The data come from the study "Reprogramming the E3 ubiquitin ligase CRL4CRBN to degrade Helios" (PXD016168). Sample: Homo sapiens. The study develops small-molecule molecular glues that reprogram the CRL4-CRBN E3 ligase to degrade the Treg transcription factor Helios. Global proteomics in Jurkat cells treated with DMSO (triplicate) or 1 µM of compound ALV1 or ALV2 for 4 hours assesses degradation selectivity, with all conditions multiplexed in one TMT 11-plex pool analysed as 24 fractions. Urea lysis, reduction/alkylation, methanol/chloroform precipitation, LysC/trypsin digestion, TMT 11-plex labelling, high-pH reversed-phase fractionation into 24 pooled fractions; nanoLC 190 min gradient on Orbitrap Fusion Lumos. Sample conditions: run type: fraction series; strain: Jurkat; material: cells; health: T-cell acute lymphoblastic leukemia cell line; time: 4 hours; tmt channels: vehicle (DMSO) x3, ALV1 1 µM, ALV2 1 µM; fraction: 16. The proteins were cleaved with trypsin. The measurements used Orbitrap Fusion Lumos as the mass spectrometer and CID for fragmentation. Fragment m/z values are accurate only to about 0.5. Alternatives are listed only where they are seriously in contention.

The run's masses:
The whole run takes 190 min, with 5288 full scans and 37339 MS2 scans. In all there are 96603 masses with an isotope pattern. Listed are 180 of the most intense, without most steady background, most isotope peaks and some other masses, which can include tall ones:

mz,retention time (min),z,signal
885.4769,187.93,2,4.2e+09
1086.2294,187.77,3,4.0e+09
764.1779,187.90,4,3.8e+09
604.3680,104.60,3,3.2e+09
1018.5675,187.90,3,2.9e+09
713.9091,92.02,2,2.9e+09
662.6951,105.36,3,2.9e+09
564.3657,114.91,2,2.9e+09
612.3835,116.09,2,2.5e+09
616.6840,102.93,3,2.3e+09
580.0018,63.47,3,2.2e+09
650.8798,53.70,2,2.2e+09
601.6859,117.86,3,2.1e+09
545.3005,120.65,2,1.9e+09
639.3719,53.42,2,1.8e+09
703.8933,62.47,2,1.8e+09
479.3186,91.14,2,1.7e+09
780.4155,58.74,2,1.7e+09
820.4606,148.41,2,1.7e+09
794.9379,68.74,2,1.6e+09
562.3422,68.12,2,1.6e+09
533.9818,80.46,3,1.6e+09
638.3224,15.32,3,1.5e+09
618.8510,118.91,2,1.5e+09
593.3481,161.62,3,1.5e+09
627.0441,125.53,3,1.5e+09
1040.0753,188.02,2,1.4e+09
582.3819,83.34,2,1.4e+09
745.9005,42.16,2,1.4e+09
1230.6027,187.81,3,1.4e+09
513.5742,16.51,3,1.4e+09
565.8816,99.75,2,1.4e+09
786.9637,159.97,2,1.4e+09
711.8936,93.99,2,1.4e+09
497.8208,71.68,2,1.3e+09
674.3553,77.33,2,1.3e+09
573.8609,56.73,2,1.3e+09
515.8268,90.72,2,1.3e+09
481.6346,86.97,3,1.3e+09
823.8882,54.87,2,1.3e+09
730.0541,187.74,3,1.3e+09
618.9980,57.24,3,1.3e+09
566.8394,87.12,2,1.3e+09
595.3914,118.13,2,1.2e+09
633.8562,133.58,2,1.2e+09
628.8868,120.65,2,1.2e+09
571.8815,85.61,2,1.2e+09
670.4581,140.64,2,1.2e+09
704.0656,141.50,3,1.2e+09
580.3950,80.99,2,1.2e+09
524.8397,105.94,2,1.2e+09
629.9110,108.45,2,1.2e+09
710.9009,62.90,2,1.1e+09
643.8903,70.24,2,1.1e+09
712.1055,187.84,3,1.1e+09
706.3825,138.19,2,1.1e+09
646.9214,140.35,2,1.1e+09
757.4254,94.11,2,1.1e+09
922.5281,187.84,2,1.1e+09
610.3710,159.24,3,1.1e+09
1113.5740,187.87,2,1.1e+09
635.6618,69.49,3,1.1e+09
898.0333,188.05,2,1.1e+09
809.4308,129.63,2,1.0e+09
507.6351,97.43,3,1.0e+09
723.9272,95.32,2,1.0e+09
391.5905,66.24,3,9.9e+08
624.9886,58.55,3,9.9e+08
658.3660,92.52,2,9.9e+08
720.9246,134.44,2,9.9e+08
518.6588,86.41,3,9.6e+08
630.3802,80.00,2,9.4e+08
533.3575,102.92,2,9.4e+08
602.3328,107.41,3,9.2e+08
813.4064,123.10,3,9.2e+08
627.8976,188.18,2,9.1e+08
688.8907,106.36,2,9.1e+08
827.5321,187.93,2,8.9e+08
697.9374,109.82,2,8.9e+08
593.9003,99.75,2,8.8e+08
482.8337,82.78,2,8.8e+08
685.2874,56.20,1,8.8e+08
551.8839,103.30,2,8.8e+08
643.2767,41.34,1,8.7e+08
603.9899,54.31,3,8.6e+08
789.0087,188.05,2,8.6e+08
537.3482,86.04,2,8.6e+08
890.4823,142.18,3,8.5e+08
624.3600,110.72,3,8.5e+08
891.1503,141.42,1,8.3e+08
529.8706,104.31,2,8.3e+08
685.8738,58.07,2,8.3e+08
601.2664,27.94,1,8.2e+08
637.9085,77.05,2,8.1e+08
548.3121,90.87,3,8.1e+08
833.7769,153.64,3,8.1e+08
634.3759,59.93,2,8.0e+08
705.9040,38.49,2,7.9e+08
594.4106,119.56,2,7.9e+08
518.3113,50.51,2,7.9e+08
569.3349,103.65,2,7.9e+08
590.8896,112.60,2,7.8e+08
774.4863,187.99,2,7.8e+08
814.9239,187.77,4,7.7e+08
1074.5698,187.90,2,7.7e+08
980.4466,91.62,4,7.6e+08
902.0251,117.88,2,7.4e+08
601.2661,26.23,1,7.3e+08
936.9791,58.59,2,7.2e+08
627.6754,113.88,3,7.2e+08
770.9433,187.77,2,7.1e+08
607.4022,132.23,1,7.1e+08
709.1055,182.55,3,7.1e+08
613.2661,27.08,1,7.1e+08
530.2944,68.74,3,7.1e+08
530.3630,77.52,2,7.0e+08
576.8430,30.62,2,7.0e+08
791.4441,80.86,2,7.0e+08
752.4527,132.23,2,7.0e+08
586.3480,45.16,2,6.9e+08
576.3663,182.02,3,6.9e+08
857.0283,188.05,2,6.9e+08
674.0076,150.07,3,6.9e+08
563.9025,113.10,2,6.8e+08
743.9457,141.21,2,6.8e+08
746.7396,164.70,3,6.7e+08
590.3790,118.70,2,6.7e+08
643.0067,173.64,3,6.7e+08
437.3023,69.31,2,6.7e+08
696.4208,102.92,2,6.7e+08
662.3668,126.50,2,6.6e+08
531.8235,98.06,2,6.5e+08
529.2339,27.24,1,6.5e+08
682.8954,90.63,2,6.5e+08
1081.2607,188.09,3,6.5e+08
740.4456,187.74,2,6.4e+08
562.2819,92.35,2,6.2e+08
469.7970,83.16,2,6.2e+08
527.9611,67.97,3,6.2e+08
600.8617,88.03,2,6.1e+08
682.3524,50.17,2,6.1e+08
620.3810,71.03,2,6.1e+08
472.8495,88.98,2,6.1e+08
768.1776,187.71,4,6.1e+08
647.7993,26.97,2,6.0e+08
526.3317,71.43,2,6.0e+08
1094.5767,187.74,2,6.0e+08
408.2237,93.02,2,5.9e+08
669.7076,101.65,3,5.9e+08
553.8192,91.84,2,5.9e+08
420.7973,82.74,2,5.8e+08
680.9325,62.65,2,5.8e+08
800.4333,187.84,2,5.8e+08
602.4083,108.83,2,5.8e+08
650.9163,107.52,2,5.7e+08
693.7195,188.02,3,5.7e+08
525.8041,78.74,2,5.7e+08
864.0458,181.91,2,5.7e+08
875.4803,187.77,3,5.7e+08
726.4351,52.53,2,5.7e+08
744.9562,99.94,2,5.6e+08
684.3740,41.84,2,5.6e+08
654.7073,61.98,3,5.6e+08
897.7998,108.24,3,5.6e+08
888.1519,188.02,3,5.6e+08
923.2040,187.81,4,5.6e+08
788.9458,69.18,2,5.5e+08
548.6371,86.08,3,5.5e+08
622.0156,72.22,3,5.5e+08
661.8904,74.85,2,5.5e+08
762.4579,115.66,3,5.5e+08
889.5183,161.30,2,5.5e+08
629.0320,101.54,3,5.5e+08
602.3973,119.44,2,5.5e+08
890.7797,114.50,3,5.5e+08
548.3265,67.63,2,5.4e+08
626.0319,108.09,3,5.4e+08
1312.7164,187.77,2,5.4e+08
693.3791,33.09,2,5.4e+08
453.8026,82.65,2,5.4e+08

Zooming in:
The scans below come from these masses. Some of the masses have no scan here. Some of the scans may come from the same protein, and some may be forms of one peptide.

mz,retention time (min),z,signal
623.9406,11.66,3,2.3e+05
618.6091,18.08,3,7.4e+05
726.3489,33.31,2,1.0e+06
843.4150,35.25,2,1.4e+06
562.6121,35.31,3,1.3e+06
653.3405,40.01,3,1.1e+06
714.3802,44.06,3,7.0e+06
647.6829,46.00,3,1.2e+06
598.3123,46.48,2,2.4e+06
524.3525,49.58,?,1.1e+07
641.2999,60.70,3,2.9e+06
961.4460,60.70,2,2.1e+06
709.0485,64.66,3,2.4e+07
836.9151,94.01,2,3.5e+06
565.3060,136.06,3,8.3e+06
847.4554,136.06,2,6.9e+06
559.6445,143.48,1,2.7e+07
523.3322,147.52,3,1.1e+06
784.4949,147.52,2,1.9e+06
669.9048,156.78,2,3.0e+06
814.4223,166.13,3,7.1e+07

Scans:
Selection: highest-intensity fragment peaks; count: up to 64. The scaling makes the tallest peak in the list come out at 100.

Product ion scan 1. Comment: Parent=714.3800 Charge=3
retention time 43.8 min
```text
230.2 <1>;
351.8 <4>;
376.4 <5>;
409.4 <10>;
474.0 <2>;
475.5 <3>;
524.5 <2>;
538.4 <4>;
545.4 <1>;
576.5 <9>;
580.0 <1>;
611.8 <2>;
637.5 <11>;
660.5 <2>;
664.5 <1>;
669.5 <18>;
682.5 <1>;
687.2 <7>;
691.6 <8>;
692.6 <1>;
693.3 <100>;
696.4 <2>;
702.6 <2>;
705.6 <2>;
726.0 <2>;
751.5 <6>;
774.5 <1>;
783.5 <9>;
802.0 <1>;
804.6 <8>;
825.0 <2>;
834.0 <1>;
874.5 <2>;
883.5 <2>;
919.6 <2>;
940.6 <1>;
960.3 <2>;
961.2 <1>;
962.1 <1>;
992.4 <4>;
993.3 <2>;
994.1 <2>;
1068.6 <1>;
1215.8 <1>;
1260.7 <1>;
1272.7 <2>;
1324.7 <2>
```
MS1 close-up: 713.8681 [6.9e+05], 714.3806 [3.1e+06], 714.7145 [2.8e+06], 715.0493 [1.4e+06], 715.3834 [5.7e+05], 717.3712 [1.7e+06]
Matched peaks:
351.8 → b2 2+
376.4 → y1
409.4 → b3 2+
474.0 → b4 2+
475.5 → y2
538.4 → b5 2+
576.5 → y3
611.8 → b6 2+
660.5 → b7-H2O 2+
669.5 → b7 2+
691.6 → y4
692.6 → y4 isotope
702.6 → b2
783.5 → b9 2+
804.6 → y5
883.5 → b11 2+
919.6 → y6
1324.7 → y9
Top hit: (+229.16)-K(+229.16)DDEEM(+15.99)DIDTVK(+229.16) 99%

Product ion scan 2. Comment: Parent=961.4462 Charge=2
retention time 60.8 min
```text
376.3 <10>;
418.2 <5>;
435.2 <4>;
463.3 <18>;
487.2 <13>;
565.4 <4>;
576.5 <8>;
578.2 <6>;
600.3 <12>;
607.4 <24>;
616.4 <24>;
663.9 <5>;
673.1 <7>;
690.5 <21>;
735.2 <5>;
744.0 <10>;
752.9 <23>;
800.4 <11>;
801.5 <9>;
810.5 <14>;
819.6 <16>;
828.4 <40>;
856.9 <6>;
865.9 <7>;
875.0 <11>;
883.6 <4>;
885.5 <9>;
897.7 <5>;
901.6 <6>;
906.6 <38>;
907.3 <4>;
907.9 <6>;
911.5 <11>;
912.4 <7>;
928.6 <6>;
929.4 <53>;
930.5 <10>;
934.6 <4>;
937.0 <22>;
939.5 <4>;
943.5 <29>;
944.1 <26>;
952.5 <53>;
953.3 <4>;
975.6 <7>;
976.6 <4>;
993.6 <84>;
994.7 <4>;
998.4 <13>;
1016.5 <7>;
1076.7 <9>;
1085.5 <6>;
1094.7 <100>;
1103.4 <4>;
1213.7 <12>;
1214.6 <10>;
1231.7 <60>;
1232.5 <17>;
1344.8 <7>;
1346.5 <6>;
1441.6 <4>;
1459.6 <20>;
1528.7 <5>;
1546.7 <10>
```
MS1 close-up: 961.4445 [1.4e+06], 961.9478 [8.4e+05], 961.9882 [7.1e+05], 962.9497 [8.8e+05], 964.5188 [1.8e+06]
Matched peaks:
376.3 → y1
418.2 → b3
463.3 → y2
576.5 → y3
578.2 → b4
607.4 → y9-H2O 2+
616.4 → y9 2+
663.9 → y10-H2O 2+
690.5 → y4
744.0 → y11-H2O 2+
752.9 → y11 2+
800.4 → a6
810.5 → y12 2+
819.6 → y5
828.4 → b6
875.0 → y13 2+
906.6 → y6
911.5 → b7-H2O
912.4 → b7-H2O isotope
929.4 → b7
930.5 → b7 isotope
952.5 → parent-H2O 2+
975.6 → y7-H2O
993.6 → y7
994.7 → y7 isotope
998.4 → b8-H2O
1016.5 → b8
1076.7 → y8-H2O
1085.5 → b9-H2O
1094.7 → y8
1103.4 → b9
1213.7 → y9-H2O
1214.6 → y9-H2O isotope
1231.7 → y9
1232.5 → b10
1344.8 → y10
1346.5 → b11
1441.6 → b12-H2O
1459.6 → b12
1528.7 → b13-H2O
1546.7 → b13
Top hit: (+42.01)-MEDC(+57.02)LHTSSENLSK(+229.16) 99%

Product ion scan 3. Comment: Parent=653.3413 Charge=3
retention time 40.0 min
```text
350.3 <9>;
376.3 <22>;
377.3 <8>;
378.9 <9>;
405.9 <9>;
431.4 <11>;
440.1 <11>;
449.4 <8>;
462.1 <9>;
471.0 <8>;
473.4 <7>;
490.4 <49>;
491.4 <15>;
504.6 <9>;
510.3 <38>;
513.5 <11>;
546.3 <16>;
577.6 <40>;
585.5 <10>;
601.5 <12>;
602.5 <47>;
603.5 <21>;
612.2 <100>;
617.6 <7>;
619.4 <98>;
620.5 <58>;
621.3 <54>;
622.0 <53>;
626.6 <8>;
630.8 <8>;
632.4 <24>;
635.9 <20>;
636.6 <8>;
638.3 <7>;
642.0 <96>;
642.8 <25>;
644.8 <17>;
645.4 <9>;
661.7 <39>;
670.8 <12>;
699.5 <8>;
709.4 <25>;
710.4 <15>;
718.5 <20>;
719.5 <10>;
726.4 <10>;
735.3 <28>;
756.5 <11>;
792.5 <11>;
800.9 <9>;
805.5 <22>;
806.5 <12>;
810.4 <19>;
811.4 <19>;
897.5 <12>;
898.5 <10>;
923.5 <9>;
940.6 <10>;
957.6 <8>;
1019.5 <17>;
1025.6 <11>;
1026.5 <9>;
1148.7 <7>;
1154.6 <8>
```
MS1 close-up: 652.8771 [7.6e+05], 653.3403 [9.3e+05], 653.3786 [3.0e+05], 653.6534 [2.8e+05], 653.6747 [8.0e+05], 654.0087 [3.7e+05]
Matched peaks:
376.3 → y1
377.3 → y1 isotope
449.4 → b6 2+
473.4 → y2-NH3
490.4 → y2
491.4 → y2 isotope
513.5 → b7 2+
546.3 → b3
577.6 → b8 2+
619.4 → y3
709.4 → b4
718.5 → y4
719.5 → y4 isotope
805.5 → y5
806.5 → y5 isotope
810.4 → b5
897.5 → b6
1025.6 → b7
1026.5 → b7 isotope
1148.7 → y8
Top hit: (+229.16)-NAMYTSQQSVENK(+229.16) 99%

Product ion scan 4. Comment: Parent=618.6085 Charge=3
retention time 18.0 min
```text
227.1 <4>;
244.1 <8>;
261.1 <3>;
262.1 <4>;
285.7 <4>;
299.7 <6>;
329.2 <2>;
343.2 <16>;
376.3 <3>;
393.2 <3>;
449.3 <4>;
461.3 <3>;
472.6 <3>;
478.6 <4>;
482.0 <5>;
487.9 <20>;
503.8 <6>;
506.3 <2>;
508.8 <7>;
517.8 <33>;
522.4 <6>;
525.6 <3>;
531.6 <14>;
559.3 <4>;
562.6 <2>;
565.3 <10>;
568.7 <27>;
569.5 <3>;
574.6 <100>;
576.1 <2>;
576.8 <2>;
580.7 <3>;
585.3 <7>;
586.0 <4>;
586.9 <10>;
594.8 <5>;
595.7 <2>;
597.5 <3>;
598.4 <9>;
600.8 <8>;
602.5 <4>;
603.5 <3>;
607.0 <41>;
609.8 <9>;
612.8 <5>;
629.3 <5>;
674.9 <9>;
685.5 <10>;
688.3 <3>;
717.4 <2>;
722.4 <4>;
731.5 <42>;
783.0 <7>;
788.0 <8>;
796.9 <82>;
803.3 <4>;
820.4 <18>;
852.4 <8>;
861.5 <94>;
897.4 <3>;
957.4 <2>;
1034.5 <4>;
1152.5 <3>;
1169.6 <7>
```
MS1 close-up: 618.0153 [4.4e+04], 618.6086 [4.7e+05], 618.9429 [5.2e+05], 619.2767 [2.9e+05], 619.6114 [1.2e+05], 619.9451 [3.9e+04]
Matched peaks:
244.1 → y2-H2O
262.1 → y2
343.2 → b5 2+
393.2 → y3
449.3 → b7 2+
461.3 → b3
506.3 → y4
517.8 → b8 2+
531.6 → b13 3+
574.6 → b14 3+
585.3 → y10 2+
594.8 → b10 2+
598.4 → b4
674.9 → b11 2+
685.5 → b5
731.5 → b12 2+
788.0 → b13-H2O 2+
796.9 → b13 2+
820.4 → y7
861.5 → b14 2+
897.4 → b7
957.4 → y8
1034.5 → b8
1169.6 → y10
Top hit: (+229.16)-GSSHSPDHPGC(+57.02)LMEN 99%

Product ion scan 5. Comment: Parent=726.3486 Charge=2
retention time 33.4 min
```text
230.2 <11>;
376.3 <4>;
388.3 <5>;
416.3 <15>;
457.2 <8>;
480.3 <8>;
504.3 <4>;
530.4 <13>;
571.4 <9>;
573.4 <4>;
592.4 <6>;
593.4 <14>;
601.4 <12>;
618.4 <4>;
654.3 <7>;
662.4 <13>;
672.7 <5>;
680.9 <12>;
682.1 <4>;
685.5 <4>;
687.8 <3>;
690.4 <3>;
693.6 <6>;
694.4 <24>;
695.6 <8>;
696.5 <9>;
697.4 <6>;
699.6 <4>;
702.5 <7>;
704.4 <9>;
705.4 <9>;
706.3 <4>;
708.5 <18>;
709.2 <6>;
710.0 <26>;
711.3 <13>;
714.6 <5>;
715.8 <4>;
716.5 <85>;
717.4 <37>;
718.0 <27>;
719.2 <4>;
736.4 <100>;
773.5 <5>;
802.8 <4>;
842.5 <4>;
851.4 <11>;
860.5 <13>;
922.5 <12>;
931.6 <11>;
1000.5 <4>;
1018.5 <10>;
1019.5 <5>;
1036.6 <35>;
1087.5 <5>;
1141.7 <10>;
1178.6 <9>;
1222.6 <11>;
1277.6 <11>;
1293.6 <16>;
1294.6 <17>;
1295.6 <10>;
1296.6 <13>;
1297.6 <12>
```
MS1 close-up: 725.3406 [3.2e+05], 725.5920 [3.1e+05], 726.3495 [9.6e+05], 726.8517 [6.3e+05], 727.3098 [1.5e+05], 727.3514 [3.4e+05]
Matched peaks:
388.3 → a1
416.3 → b1
504.3 → y4-NH3
530.4 → b2
573.4 → a3
592.4 → y5
601.4 → b3
662.4 → y6-NH3
699.6 → b4-NH3
716.5 → b4
736.4 → y7
773.5 → b5
842.5 → b6-H2O
851.4 → y8
860.5 → b6
922.5 → y9
931.6 → b7
1000.5 → b8-H2O
1018.5 → b8
1036.6 → y10
1178.6 → b9
1277.6 → b10
Top hit: (+229.16)-WNADGSASC(+57.02)VR 99%

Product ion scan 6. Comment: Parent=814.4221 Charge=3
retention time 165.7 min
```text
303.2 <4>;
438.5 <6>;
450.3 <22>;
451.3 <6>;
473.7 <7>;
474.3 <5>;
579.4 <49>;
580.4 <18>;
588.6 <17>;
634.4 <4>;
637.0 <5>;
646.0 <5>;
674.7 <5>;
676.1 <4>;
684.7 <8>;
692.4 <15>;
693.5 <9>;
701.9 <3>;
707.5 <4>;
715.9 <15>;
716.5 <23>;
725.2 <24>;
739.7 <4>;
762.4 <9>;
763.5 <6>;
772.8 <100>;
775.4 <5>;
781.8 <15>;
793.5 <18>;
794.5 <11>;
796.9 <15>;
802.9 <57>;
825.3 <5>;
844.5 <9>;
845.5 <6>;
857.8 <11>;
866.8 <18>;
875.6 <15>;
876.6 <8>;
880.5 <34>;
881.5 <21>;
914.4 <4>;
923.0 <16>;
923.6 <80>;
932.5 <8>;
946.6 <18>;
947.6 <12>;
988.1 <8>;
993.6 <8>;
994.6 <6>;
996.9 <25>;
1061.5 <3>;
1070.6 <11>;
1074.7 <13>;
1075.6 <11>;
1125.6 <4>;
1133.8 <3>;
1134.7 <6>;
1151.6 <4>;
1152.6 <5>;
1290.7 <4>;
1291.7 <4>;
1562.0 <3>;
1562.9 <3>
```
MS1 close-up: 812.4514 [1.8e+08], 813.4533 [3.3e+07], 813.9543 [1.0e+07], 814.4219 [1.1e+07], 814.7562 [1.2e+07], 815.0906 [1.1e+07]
Matched peaks:
303.2 → y2
450.3 → y3
451.3 → y3 isotope
579.4 → y4
580.4 → y4 isotope
588.6 → b8 2+
634.4 → b3
637.0 → b9-H2O 2+
646.0 → b9 2+
674.7 → b10 2+
684.7 → y12 2+
692.4 → y5
693.5 → y5 isotope
715.9 → b11-H2O 2+
725.2 → b11 2+
762.4 → b4
772.8 → b12-H2O 2+
781.8 → b12 2+
793.5 → y6
794.5 → y6 isotope
866.8 → b14-H2O 2+
875.6 → b5
876.6 → b5 isotope
880.5 → y7
881.5 → y7 isotope
923.0 → b15-H2O 2+
946.6 → b6
947.6 → b6 isotope
993.6 → y8
994.6 → y8 isotope
996.9 → b16 2+
1074.7 → b7
1075.6 → b7 isotope
1151.6 → y10
1290.7 → b9
1291.7 → b9 isotope
1562.0 → b12
1562.9 → b12 isotope
Top hit: (+229.16)-FEQQLAQTDGTLSTLEFQR 99%

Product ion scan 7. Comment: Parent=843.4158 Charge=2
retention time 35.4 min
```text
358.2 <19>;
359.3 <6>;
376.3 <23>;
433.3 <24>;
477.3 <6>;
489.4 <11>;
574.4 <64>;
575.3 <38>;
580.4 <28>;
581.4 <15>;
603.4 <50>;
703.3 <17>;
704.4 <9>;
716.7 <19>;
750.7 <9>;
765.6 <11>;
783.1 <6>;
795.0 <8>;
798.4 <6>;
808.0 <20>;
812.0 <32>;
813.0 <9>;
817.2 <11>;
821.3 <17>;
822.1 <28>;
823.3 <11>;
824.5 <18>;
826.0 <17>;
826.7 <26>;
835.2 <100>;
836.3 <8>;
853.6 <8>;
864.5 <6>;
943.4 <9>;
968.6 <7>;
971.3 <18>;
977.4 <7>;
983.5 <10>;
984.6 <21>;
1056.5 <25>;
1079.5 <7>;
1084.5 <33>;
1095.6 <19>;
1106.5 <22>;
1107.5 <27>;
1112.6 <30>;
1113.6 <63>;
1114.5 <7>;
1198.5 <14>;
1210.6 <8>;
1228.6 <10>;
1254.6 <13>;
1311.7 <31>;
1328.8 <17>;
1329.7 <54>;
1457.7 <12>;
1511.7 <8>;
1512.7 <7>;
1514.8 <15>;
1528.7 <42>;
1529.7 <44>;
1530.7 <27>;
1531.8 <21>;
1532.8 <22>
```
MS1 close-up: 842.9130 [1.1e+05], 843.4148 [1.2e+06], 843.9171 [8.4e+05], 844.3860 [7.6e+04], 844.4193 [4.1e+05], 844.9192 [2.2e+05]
Matched peaks:
358.2 → b1
376.3 → y1
433.3 → y2
574.4 → b3
580.4 → y3
581.4 → y3 isotope
703.3 → b4
704.4 → b4 isotope
835.2 → parent-NH3 2+
977.4 → b6
983.5 → y6
1095.6 → y7-NH3
1106.5 → b7
1112.6 → y7
1210.6 → y8-NH3
Top hit: (+229.16)-QTDEC(+57.02)NEFGK(+229.16) 99%

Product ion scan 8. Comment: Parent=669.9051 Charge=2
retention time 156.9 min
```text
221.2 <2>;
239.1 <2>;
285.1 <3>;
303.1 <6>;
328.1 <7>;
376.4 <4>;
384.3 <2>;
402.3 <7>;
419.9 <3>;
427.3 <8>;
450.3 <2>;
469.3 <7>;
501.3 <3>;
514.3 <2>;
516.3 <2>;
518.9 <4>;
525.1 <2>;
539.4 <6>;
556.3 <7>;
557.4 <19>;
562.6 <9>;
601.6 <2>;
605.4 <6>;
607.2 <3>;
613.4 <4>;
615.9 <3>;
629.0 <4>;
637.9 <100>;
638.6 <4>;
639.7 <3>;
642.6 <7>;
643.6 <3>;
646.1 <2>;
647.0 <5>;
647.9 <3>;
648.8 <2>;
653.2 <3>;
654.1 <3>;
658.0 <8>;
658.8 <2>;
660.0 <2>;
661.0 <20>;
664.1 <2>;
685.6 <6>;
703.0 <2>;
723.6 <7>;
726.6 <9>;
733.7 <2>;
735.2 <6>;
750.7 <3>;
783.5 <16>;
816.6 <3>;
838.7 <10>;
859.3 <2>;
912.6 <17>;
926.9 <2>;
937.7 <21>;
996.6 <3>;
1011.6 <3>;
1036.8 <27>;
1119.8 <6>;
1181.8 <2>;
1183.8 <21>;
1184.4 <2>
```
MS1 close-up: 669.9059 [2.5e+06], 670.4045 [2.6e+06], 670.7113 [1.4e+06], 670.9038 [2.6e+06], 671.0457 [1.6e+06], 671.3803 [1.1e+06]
Matched peaks:
285.1 → y2-H2O
303.1 → y2
384.3 → y3-H2O
402.3 → y3
501.3 → y4
539.4 → b3-H2O
557.4 → b3
642.6 → a4
661.0 → parent-H2O 2+
838.7 → b6
937.7 → b7
996.6 → y9
1036.8 → b8
1183.8 → b9
Top hit: (+229.16)-LTLLPAVVM(+15.99)H 98%

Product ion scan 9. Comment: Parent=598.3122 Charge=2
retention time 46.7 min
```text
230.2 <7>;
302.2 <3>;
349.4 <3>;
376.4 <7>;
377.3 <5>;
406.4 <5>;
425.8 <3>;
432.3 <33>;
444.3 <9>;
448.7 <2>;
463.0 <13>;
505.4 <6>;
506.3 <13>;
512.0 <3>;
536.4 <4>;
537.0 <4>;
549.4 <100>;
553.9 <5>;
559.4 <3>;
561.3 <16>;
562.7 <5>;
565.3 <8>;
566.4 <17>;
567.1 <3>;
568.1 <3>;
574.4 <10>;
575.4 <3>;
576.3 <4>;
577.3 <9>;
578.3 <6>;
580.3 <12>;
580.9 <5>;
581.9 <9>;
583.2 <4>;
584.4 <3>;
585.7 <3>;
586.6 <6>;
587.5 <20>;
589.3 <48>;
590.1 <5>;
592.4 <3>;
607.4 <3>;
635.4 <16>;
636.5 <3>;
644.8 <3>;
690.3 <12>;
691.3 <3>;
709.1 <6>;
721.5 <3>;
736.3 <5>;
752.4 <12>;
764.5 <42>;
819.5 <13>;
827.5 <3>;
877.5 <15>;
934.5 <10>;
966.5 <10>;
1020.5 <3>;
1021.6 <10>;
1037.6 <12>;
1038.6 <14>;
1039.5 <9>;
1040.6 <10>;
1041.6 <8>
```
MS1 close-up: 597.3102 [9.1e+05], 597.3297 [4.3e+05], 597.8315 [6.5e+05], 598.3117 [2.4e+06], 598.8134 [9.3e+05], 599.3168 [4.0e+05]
Matched peaks:
302.2 → y3-NH3
349.4 → a1
377.3 → b1
432.3 → y4
506.3 → b2
561.3 → y5
589.3 → parent-H2O 2+
607.4 → a3
635.4 → b3
636.5 → b3 isotope
690.3 → y6
691.3 → y6 isotope
764.5 → b4
819.5 → y7
877.5 → b5
934.5 → b6
1021.6 → b7
Top hit: (+229.16)-FEEELGSR 99%

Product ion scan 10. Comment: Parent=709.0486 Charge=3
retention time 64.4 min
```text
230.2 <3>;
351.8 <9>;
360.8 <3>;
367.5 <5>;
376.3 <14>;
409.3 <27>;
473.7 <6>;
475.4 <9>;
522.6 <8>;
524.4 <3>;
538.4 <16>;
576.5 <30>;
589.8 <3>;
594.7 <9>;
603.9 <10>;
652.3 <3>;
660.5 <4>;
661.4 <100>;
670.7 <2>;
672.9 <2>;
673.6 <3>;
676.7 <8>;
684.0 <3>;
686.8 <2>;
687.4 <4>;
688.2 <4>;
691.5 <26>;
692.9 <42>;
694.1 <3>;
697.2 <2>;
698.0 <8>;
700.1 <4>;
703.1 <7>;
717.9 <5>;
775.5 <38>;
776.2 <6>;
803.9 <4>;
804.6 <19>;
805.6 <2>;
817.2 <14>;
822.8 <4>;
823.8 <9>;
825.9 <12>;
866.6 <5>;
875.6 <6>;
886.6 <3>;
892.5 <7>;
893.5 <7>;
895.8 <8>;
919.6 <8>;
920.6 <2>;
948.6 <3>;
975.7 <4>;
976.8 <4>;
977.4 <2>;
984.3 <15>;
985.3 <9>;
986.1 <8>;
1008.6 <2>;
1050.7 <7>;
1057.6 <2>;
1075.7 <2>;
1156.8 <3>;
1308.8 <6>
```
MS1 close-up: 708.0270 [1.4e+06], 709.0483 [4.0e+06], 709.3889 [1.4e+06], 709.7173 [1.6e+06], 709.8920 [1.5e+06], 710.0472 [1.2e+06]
Against scan 1, this peptide measures about 15.99 Da lighter. Recurring here: scan 1's b3 2+, b5 2+, y1, y2, y3, y4, y5 and y6. Shifted by that mass, divided by the ion's charge: that scan's b6 2+ to 603.9, b7 2+ to 661.4, b9 2+ to 775.5, b11 2+ to 875.6, y9 to 1308.8.
Matched peaks:
351.8 → b2 2+
376.3 → y1
409.3 → b3 2+
475.4 → y2
538.4 → b5 2+
576.5 → y3
603.9 → b6 2+
661.4 → b7 2+
673.6 → y4-H2O
691.5 → y4
717.9 → b8 2+
775.5 → b9 2+
804.6 → y5
805.6 → y5 isotope
817.2 → b10-H2O 2+
825.9 → b10 2+
875.6 → b11 2+
919.6 → y6
920.6 → y6 isotope
1050.7 → y7
1057.6 → b5-H2O
1075.7 → b5
1308.8 → y9
Top hit: (+229.16)-K(+229.16)DDEEMDIDTVK(+229.16) 99%

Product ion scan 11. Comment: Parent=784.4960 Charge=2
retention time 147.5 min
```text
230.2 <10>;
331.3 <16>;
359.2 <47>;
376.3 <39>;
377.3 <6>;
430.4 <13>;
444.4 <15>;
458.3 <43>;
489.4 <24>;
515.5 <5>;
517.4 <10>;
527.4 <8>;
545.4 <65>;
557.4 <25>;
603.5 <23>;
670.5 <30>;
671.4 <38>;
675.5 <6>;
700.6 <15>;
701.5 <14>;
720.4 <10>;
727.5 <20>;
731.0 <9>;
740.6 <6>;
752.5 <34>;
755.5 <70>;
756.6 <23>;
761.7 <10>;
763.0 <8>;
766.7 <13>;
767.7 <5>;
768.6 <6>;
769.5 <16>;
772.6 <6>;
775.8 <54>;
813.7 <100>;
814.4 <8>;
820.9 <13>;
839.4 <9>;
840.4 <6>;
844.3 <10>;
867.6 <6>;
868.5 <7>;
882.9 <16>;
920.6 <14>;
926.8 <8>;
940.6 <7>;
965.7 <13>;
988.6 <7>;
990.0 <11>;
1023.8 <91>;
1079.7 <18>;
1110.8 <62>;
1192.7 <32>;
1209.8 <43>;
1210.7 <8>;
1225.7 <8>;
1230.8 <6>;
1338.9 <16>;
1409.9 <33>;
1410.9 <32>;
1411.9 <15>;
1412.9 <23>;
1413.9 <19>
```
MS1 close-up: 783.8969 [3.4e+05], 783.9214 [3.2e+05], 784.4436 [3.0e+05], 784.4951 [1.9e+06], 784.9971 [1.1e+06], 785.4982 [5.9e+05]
Matched peaks:
331.3 → a1
359.2 → b1
376.3 → y1
377.3 → y1 isotope
430.4 → a2
458.3 → b2
489.4 → y2
517.4 → a3
527.4 → b3-H2O
545.4 → b3
603.5 → y3
727.5 → a5
755.5 → b5
756.6 → b5 isotope
775.8 → parent-H2O 2+
813.7 → y5
926.8 → y6
965.7 → b7
1023.8 → y7
1079.7 → b8
1110.8 → y8
1192.7 → b9
1209.8 → y9
1210.7 → y9 isotope
Top hit: (+229.16)-EVSPLPLNLK(+229.16) 99%

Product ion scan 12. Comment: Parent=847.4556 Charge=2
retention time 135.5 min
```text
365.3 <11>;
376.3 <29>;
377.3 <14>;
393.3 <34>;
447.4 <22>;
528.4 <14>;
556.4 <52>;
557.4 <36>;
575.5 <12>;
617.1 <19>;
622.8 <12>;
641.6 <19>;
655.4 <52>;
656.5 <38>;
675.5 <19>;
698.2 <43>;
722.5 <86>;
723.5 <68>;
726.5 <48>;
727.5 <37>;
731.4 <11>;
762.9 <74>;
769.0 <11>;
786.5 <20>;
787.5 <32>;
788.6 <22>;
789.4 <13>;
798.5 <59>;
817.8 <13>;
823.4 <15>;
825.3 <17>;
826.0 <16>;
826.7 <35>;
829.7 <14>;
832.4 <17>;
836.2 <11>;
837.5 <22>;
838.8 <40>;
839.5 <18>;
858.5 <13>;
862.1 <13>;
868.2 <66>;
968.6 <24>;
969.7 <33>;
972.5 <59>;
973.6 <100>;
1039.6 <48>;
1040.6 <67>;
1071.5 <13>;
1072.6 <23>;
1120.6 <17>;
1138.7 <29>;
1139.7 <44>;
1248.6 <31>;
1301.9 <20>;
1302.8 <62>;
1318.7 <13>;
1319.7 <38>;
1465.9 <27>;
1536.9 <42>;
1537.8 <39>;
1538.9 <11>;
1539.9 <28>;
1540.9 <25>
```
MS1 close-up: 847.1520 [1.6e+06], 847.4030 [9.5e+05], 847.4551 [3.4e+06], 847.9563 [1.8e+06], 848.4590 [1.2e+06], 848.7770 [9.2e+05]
Matched peaks:
365.3 → a1
376.3 → y1
393.3 → b1
447.4 → y2
528.4 → a2
556.4 → b2
575.5 → y3
655.4 → b3
722.5 → y4
726.5 → b4
837.5 → y5
838.8 → parent-H2O 2+
968.6 → y6
972.5 → b6
1039.6 → y7
1120.6 → y8-H2O
1138.7 → y8
1301.9 → y9
1318.7 → b9
Top hit: (+229.16)-YYVAMDFQAK(+229.16) 99%

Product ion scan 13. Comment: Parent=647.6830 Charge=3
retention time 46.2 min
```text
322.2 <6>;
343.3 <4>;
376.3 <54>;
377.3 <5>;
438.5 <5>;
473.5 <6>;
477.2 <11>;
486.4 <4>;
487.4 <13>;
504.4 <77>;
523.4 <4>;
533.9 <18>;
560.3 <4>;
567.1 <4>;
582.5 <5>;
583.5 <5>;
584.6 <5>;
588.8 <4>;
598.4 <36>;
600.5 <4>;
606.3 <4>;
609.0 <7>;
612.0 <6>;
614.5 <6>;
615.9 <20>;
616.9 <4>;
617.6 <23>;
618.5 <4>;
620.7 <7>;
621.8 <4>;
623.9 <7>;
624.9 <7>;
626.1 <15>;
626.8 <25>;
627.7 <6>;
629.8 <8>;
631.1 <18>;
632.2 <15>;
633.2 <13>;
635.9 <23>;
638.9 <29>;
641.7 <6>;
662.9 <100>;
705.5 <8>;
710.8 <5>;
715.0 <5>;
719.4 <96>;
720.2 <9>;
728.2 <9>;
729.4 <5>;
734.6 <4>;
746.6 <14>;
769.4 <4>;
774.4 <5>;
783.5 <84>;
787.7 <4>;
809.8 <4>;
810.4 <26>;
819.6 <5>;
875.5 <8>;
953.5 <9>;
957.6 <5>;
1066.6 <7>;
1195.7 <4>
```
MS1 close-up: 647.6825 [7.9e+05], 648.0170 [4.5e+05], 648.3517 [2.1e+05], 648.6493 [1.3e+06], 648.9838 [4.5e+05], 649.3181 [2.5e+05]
Matched peaks:
376.3 → y1
377.3 → y1 isotope
477.2 → b7 2+
487.4 → y2-NH3
504.4 → y2
533.9 → b8 2+
598.4 → b9 2+
600.5 → y3-NH3
617.6 → y3
618.5 → y3 isotope
662.9 → b10 2+
719.4 → b11 2+ or b5-H2O
746.6 → y4
783.5 → b12 2+
875.5 → y5
953.5 → b7
1066.6 → b8
1195.7 → b9
Top hit: (+229.16)-HPASDSEIEELQK(+229.16) 99%

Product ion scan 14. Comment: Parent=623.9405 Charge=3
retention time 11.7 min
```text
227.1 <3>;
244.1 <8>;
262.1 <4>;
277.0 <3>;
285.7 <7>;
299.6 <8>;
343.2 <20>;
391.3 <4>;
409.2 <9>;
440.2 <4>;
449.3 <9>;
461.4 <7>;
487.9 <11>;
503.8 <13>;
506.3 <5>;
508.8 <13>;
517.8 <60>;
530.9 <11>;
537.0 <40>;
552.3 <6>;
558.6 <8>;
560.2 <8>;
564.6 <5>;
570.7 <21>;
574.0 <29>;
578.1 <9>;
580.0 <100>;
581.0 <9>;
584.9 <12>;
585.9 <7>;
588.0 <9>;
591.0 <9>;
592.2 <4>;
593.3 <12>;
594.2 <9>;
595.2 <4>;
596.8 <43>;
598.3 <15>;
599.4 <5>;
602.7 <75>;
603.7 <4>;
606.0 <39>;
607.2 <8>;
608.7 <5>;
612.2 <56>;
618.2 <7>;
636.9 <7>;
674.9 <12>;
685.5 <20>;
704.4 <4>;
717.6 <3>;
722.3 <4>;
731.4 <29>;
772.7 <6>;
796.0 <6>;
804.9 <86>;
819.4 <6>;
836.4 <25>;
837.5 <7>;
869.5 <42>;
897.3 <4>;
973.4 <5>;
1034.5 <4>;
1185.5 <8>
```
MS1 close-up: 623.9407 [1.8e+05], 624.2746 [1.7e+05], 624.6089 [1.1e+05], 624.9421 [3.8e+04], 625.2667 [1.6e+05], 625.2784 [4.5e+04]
Against scan 4, this peptide measures about 16.00 Da heavier. The peaks in common include scan 4's b5 2+, b7, b7 2+, b8, b8 2+, b11 2+, b12 2+ and y2. Shifted by that mass, divided by the ion's charge: scan 4's b13 2+ to 804.9, b13 3+ to 537.0, b14 2+ to 869.5, b14 3+ to 580.0, y3 to 409.2.
Matched peaks:
244.1 → y2-H2O
262.1 → y2
343.2 → b5 2+
409.2 → y3
440.2 → b7-H2O 2+
449.3 → b7 2+
461.4 → b3
508.8 → b8-H2O 2+
517.8 → b8 2+
537.0 → b13 3+
580.0 → b14 3+
593.3 → y10 2+
598.3 → b4
599.4 → b4 isotope
618.2 → parent-H2O 3+
636.9 → y11 2+
674.9 → b11 2+
685.5 → b5
731.4 → b12 2+
796.0 → b13-H2O 2+
804.9 → b13 2+
819.4 → y7-NH3
836.4 → y7
837.5 → y7 isotope
869.5 → b14 2+
897.3 → b7
973.4 → y8
1034.5 → b8
1185.5 → y10
Top hit: (+229.16)-GSSHSPDHPGC(+57.02)LM(+15.99)EN 99%

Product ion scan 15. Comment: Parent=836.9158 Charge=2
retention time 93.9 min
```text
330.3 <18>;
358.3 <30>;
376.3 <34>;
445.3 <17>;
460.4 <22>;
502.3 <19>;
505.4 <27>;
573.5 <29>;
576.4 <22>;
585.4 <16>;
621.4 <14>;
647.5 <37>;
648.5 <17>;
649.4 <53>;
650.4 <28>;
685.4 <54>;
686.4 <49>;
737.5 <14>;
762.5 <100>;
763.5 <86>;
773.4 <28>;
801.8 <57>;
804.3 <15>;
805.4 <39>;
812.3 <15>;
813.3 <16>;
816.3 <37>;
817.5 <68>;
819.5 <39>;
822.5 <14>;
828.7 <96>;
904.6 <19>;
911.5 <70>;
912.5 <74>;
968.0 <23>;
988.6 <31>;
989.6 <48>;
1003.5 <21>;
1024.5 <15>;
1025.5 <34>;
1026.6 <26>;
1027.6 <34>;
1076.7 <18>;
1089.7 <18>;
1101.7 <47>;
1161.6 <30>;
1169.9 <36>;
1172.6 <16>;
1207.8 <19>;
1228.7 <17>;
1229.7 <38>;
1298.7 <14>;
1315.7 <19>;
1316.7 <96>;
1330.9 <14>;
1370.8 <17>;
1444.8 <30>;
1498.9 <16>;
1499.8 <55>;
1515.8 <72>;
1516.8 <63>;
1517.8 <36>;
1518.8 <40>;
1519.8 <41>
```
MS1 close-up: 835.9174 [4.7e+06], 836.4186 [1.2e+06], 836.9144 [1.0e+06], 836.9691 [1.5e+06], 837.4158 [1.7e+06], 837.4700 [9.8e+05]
Matched peaks:
330.3 → a1
358.3 → b1
445.3 → b2
502.3 → b3
621.4 → a4
649.4 → b4
650.4 → b4 isotope
685.4 → y5
762.5 → b5
911.5 → y7
988.6 → b7
1024.5 → y8
1228.7 → y10
1298.7 → y11-NH3
1315.7 → y11
1498.9 → b11
Top hit: (+229.16)-QSGFLPESMYER 99%

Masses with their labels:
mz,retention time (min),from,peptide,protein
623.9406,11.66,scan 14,(+229.16)-GSSHSPDHPGC(+57.02)LM(+15.99)EN,SNUPN
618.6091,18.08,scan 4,(+229.16)-GSSHSPDHPGC(+57.02)LMEN,SNUPN
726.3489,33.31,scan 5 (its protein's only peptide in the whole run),(+229.16)-WNADGSASC(+57.02)VR,C1orf159 (rests on one peptide)
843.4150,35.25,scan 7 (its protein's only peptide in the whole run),(+229.16)-QTDEC(+57.02)NEFGK(+229.16),ZFP1 (rests on one peptide)
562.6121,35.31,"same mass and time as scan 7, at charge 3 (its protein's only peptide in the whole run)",(+229.16)-QTDEC(+57.02)NEFGK(+229.16),ZFP1 (rests on one peptide)
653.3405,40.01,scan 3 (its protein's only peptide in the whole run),(+229.16)-NAMYTSQQSVENK(+229.16),TTC28 (rests on one peptide)
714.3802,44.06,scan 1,(+229.16)-K(+229.16)DDEEM(+15.99)DIDTVK(+229.16),SNUPN
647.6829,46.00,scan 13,(+229.16)-HPASDSEIEELQK(+229.16),IWS1
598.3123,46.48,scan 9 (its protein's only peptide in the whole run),(+229.16)-FEEELGSR,DROSHA (rests on one peptide)
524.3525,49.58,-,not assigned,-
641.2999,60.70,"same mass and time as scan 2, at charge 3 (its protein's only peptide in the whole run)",(+42.01)-MEDC(+57.02)LHTSSENLSK(+229.16),KIAA1958 (rests on one peptide)
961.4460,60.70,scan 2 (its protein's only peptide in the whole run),(+42.01)-MEDC(+57.02)LHTSSENLSK(+229.16),KIAA1958 (rests on one peptide)
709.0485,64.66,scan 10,(+229.16)-K(+229.16)DDEEMDIDTVK(+229.16),SNUPN
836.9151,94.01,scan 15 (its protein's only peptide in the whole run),(+229.16)-QSGFLPESMYER,CHD9 (rests on one peptide)
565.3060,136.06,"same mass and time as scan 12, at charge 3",(+229.16)-YYVAMDFQAK(+229.16),ERAP2
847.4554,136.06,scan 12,(+229.16)-YYVAMDFQAK(+229.16),ERAP2
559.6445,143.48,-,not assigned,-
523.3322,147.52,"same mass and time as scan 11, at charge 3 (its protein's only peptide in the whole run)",(+229.16)-EVSPLPLNLK(+229.16),DYNC2H1 (rests on one peptide)
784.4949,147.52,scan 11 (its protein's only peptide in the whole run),(+229.16)-EVSPLPLNLK(+229.16),DYNC2H1 (rests on one peptide)
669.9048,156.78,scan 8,(+229.16)-LTLLPAVVM(+15.99)H,IWS1
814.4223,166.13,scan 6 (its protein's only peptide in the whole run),(+229.16)-FEQQLAQTDGTLSTLEFQR,CHMP4A (rests on one peptide)

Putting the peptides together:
- Scans 1, 4, 10 and 14: 2 peptides of Snurportin-1 (SNUPN, O95149). These scans cover residues 81-92 and 346-360 of its 360 residues.
- Scans 8 and 13: 2 peptides of Protein IWS1 homolog (IWS1, Q96ST2). These scans cover residues 154-166 and 588-597 of its 819 residues.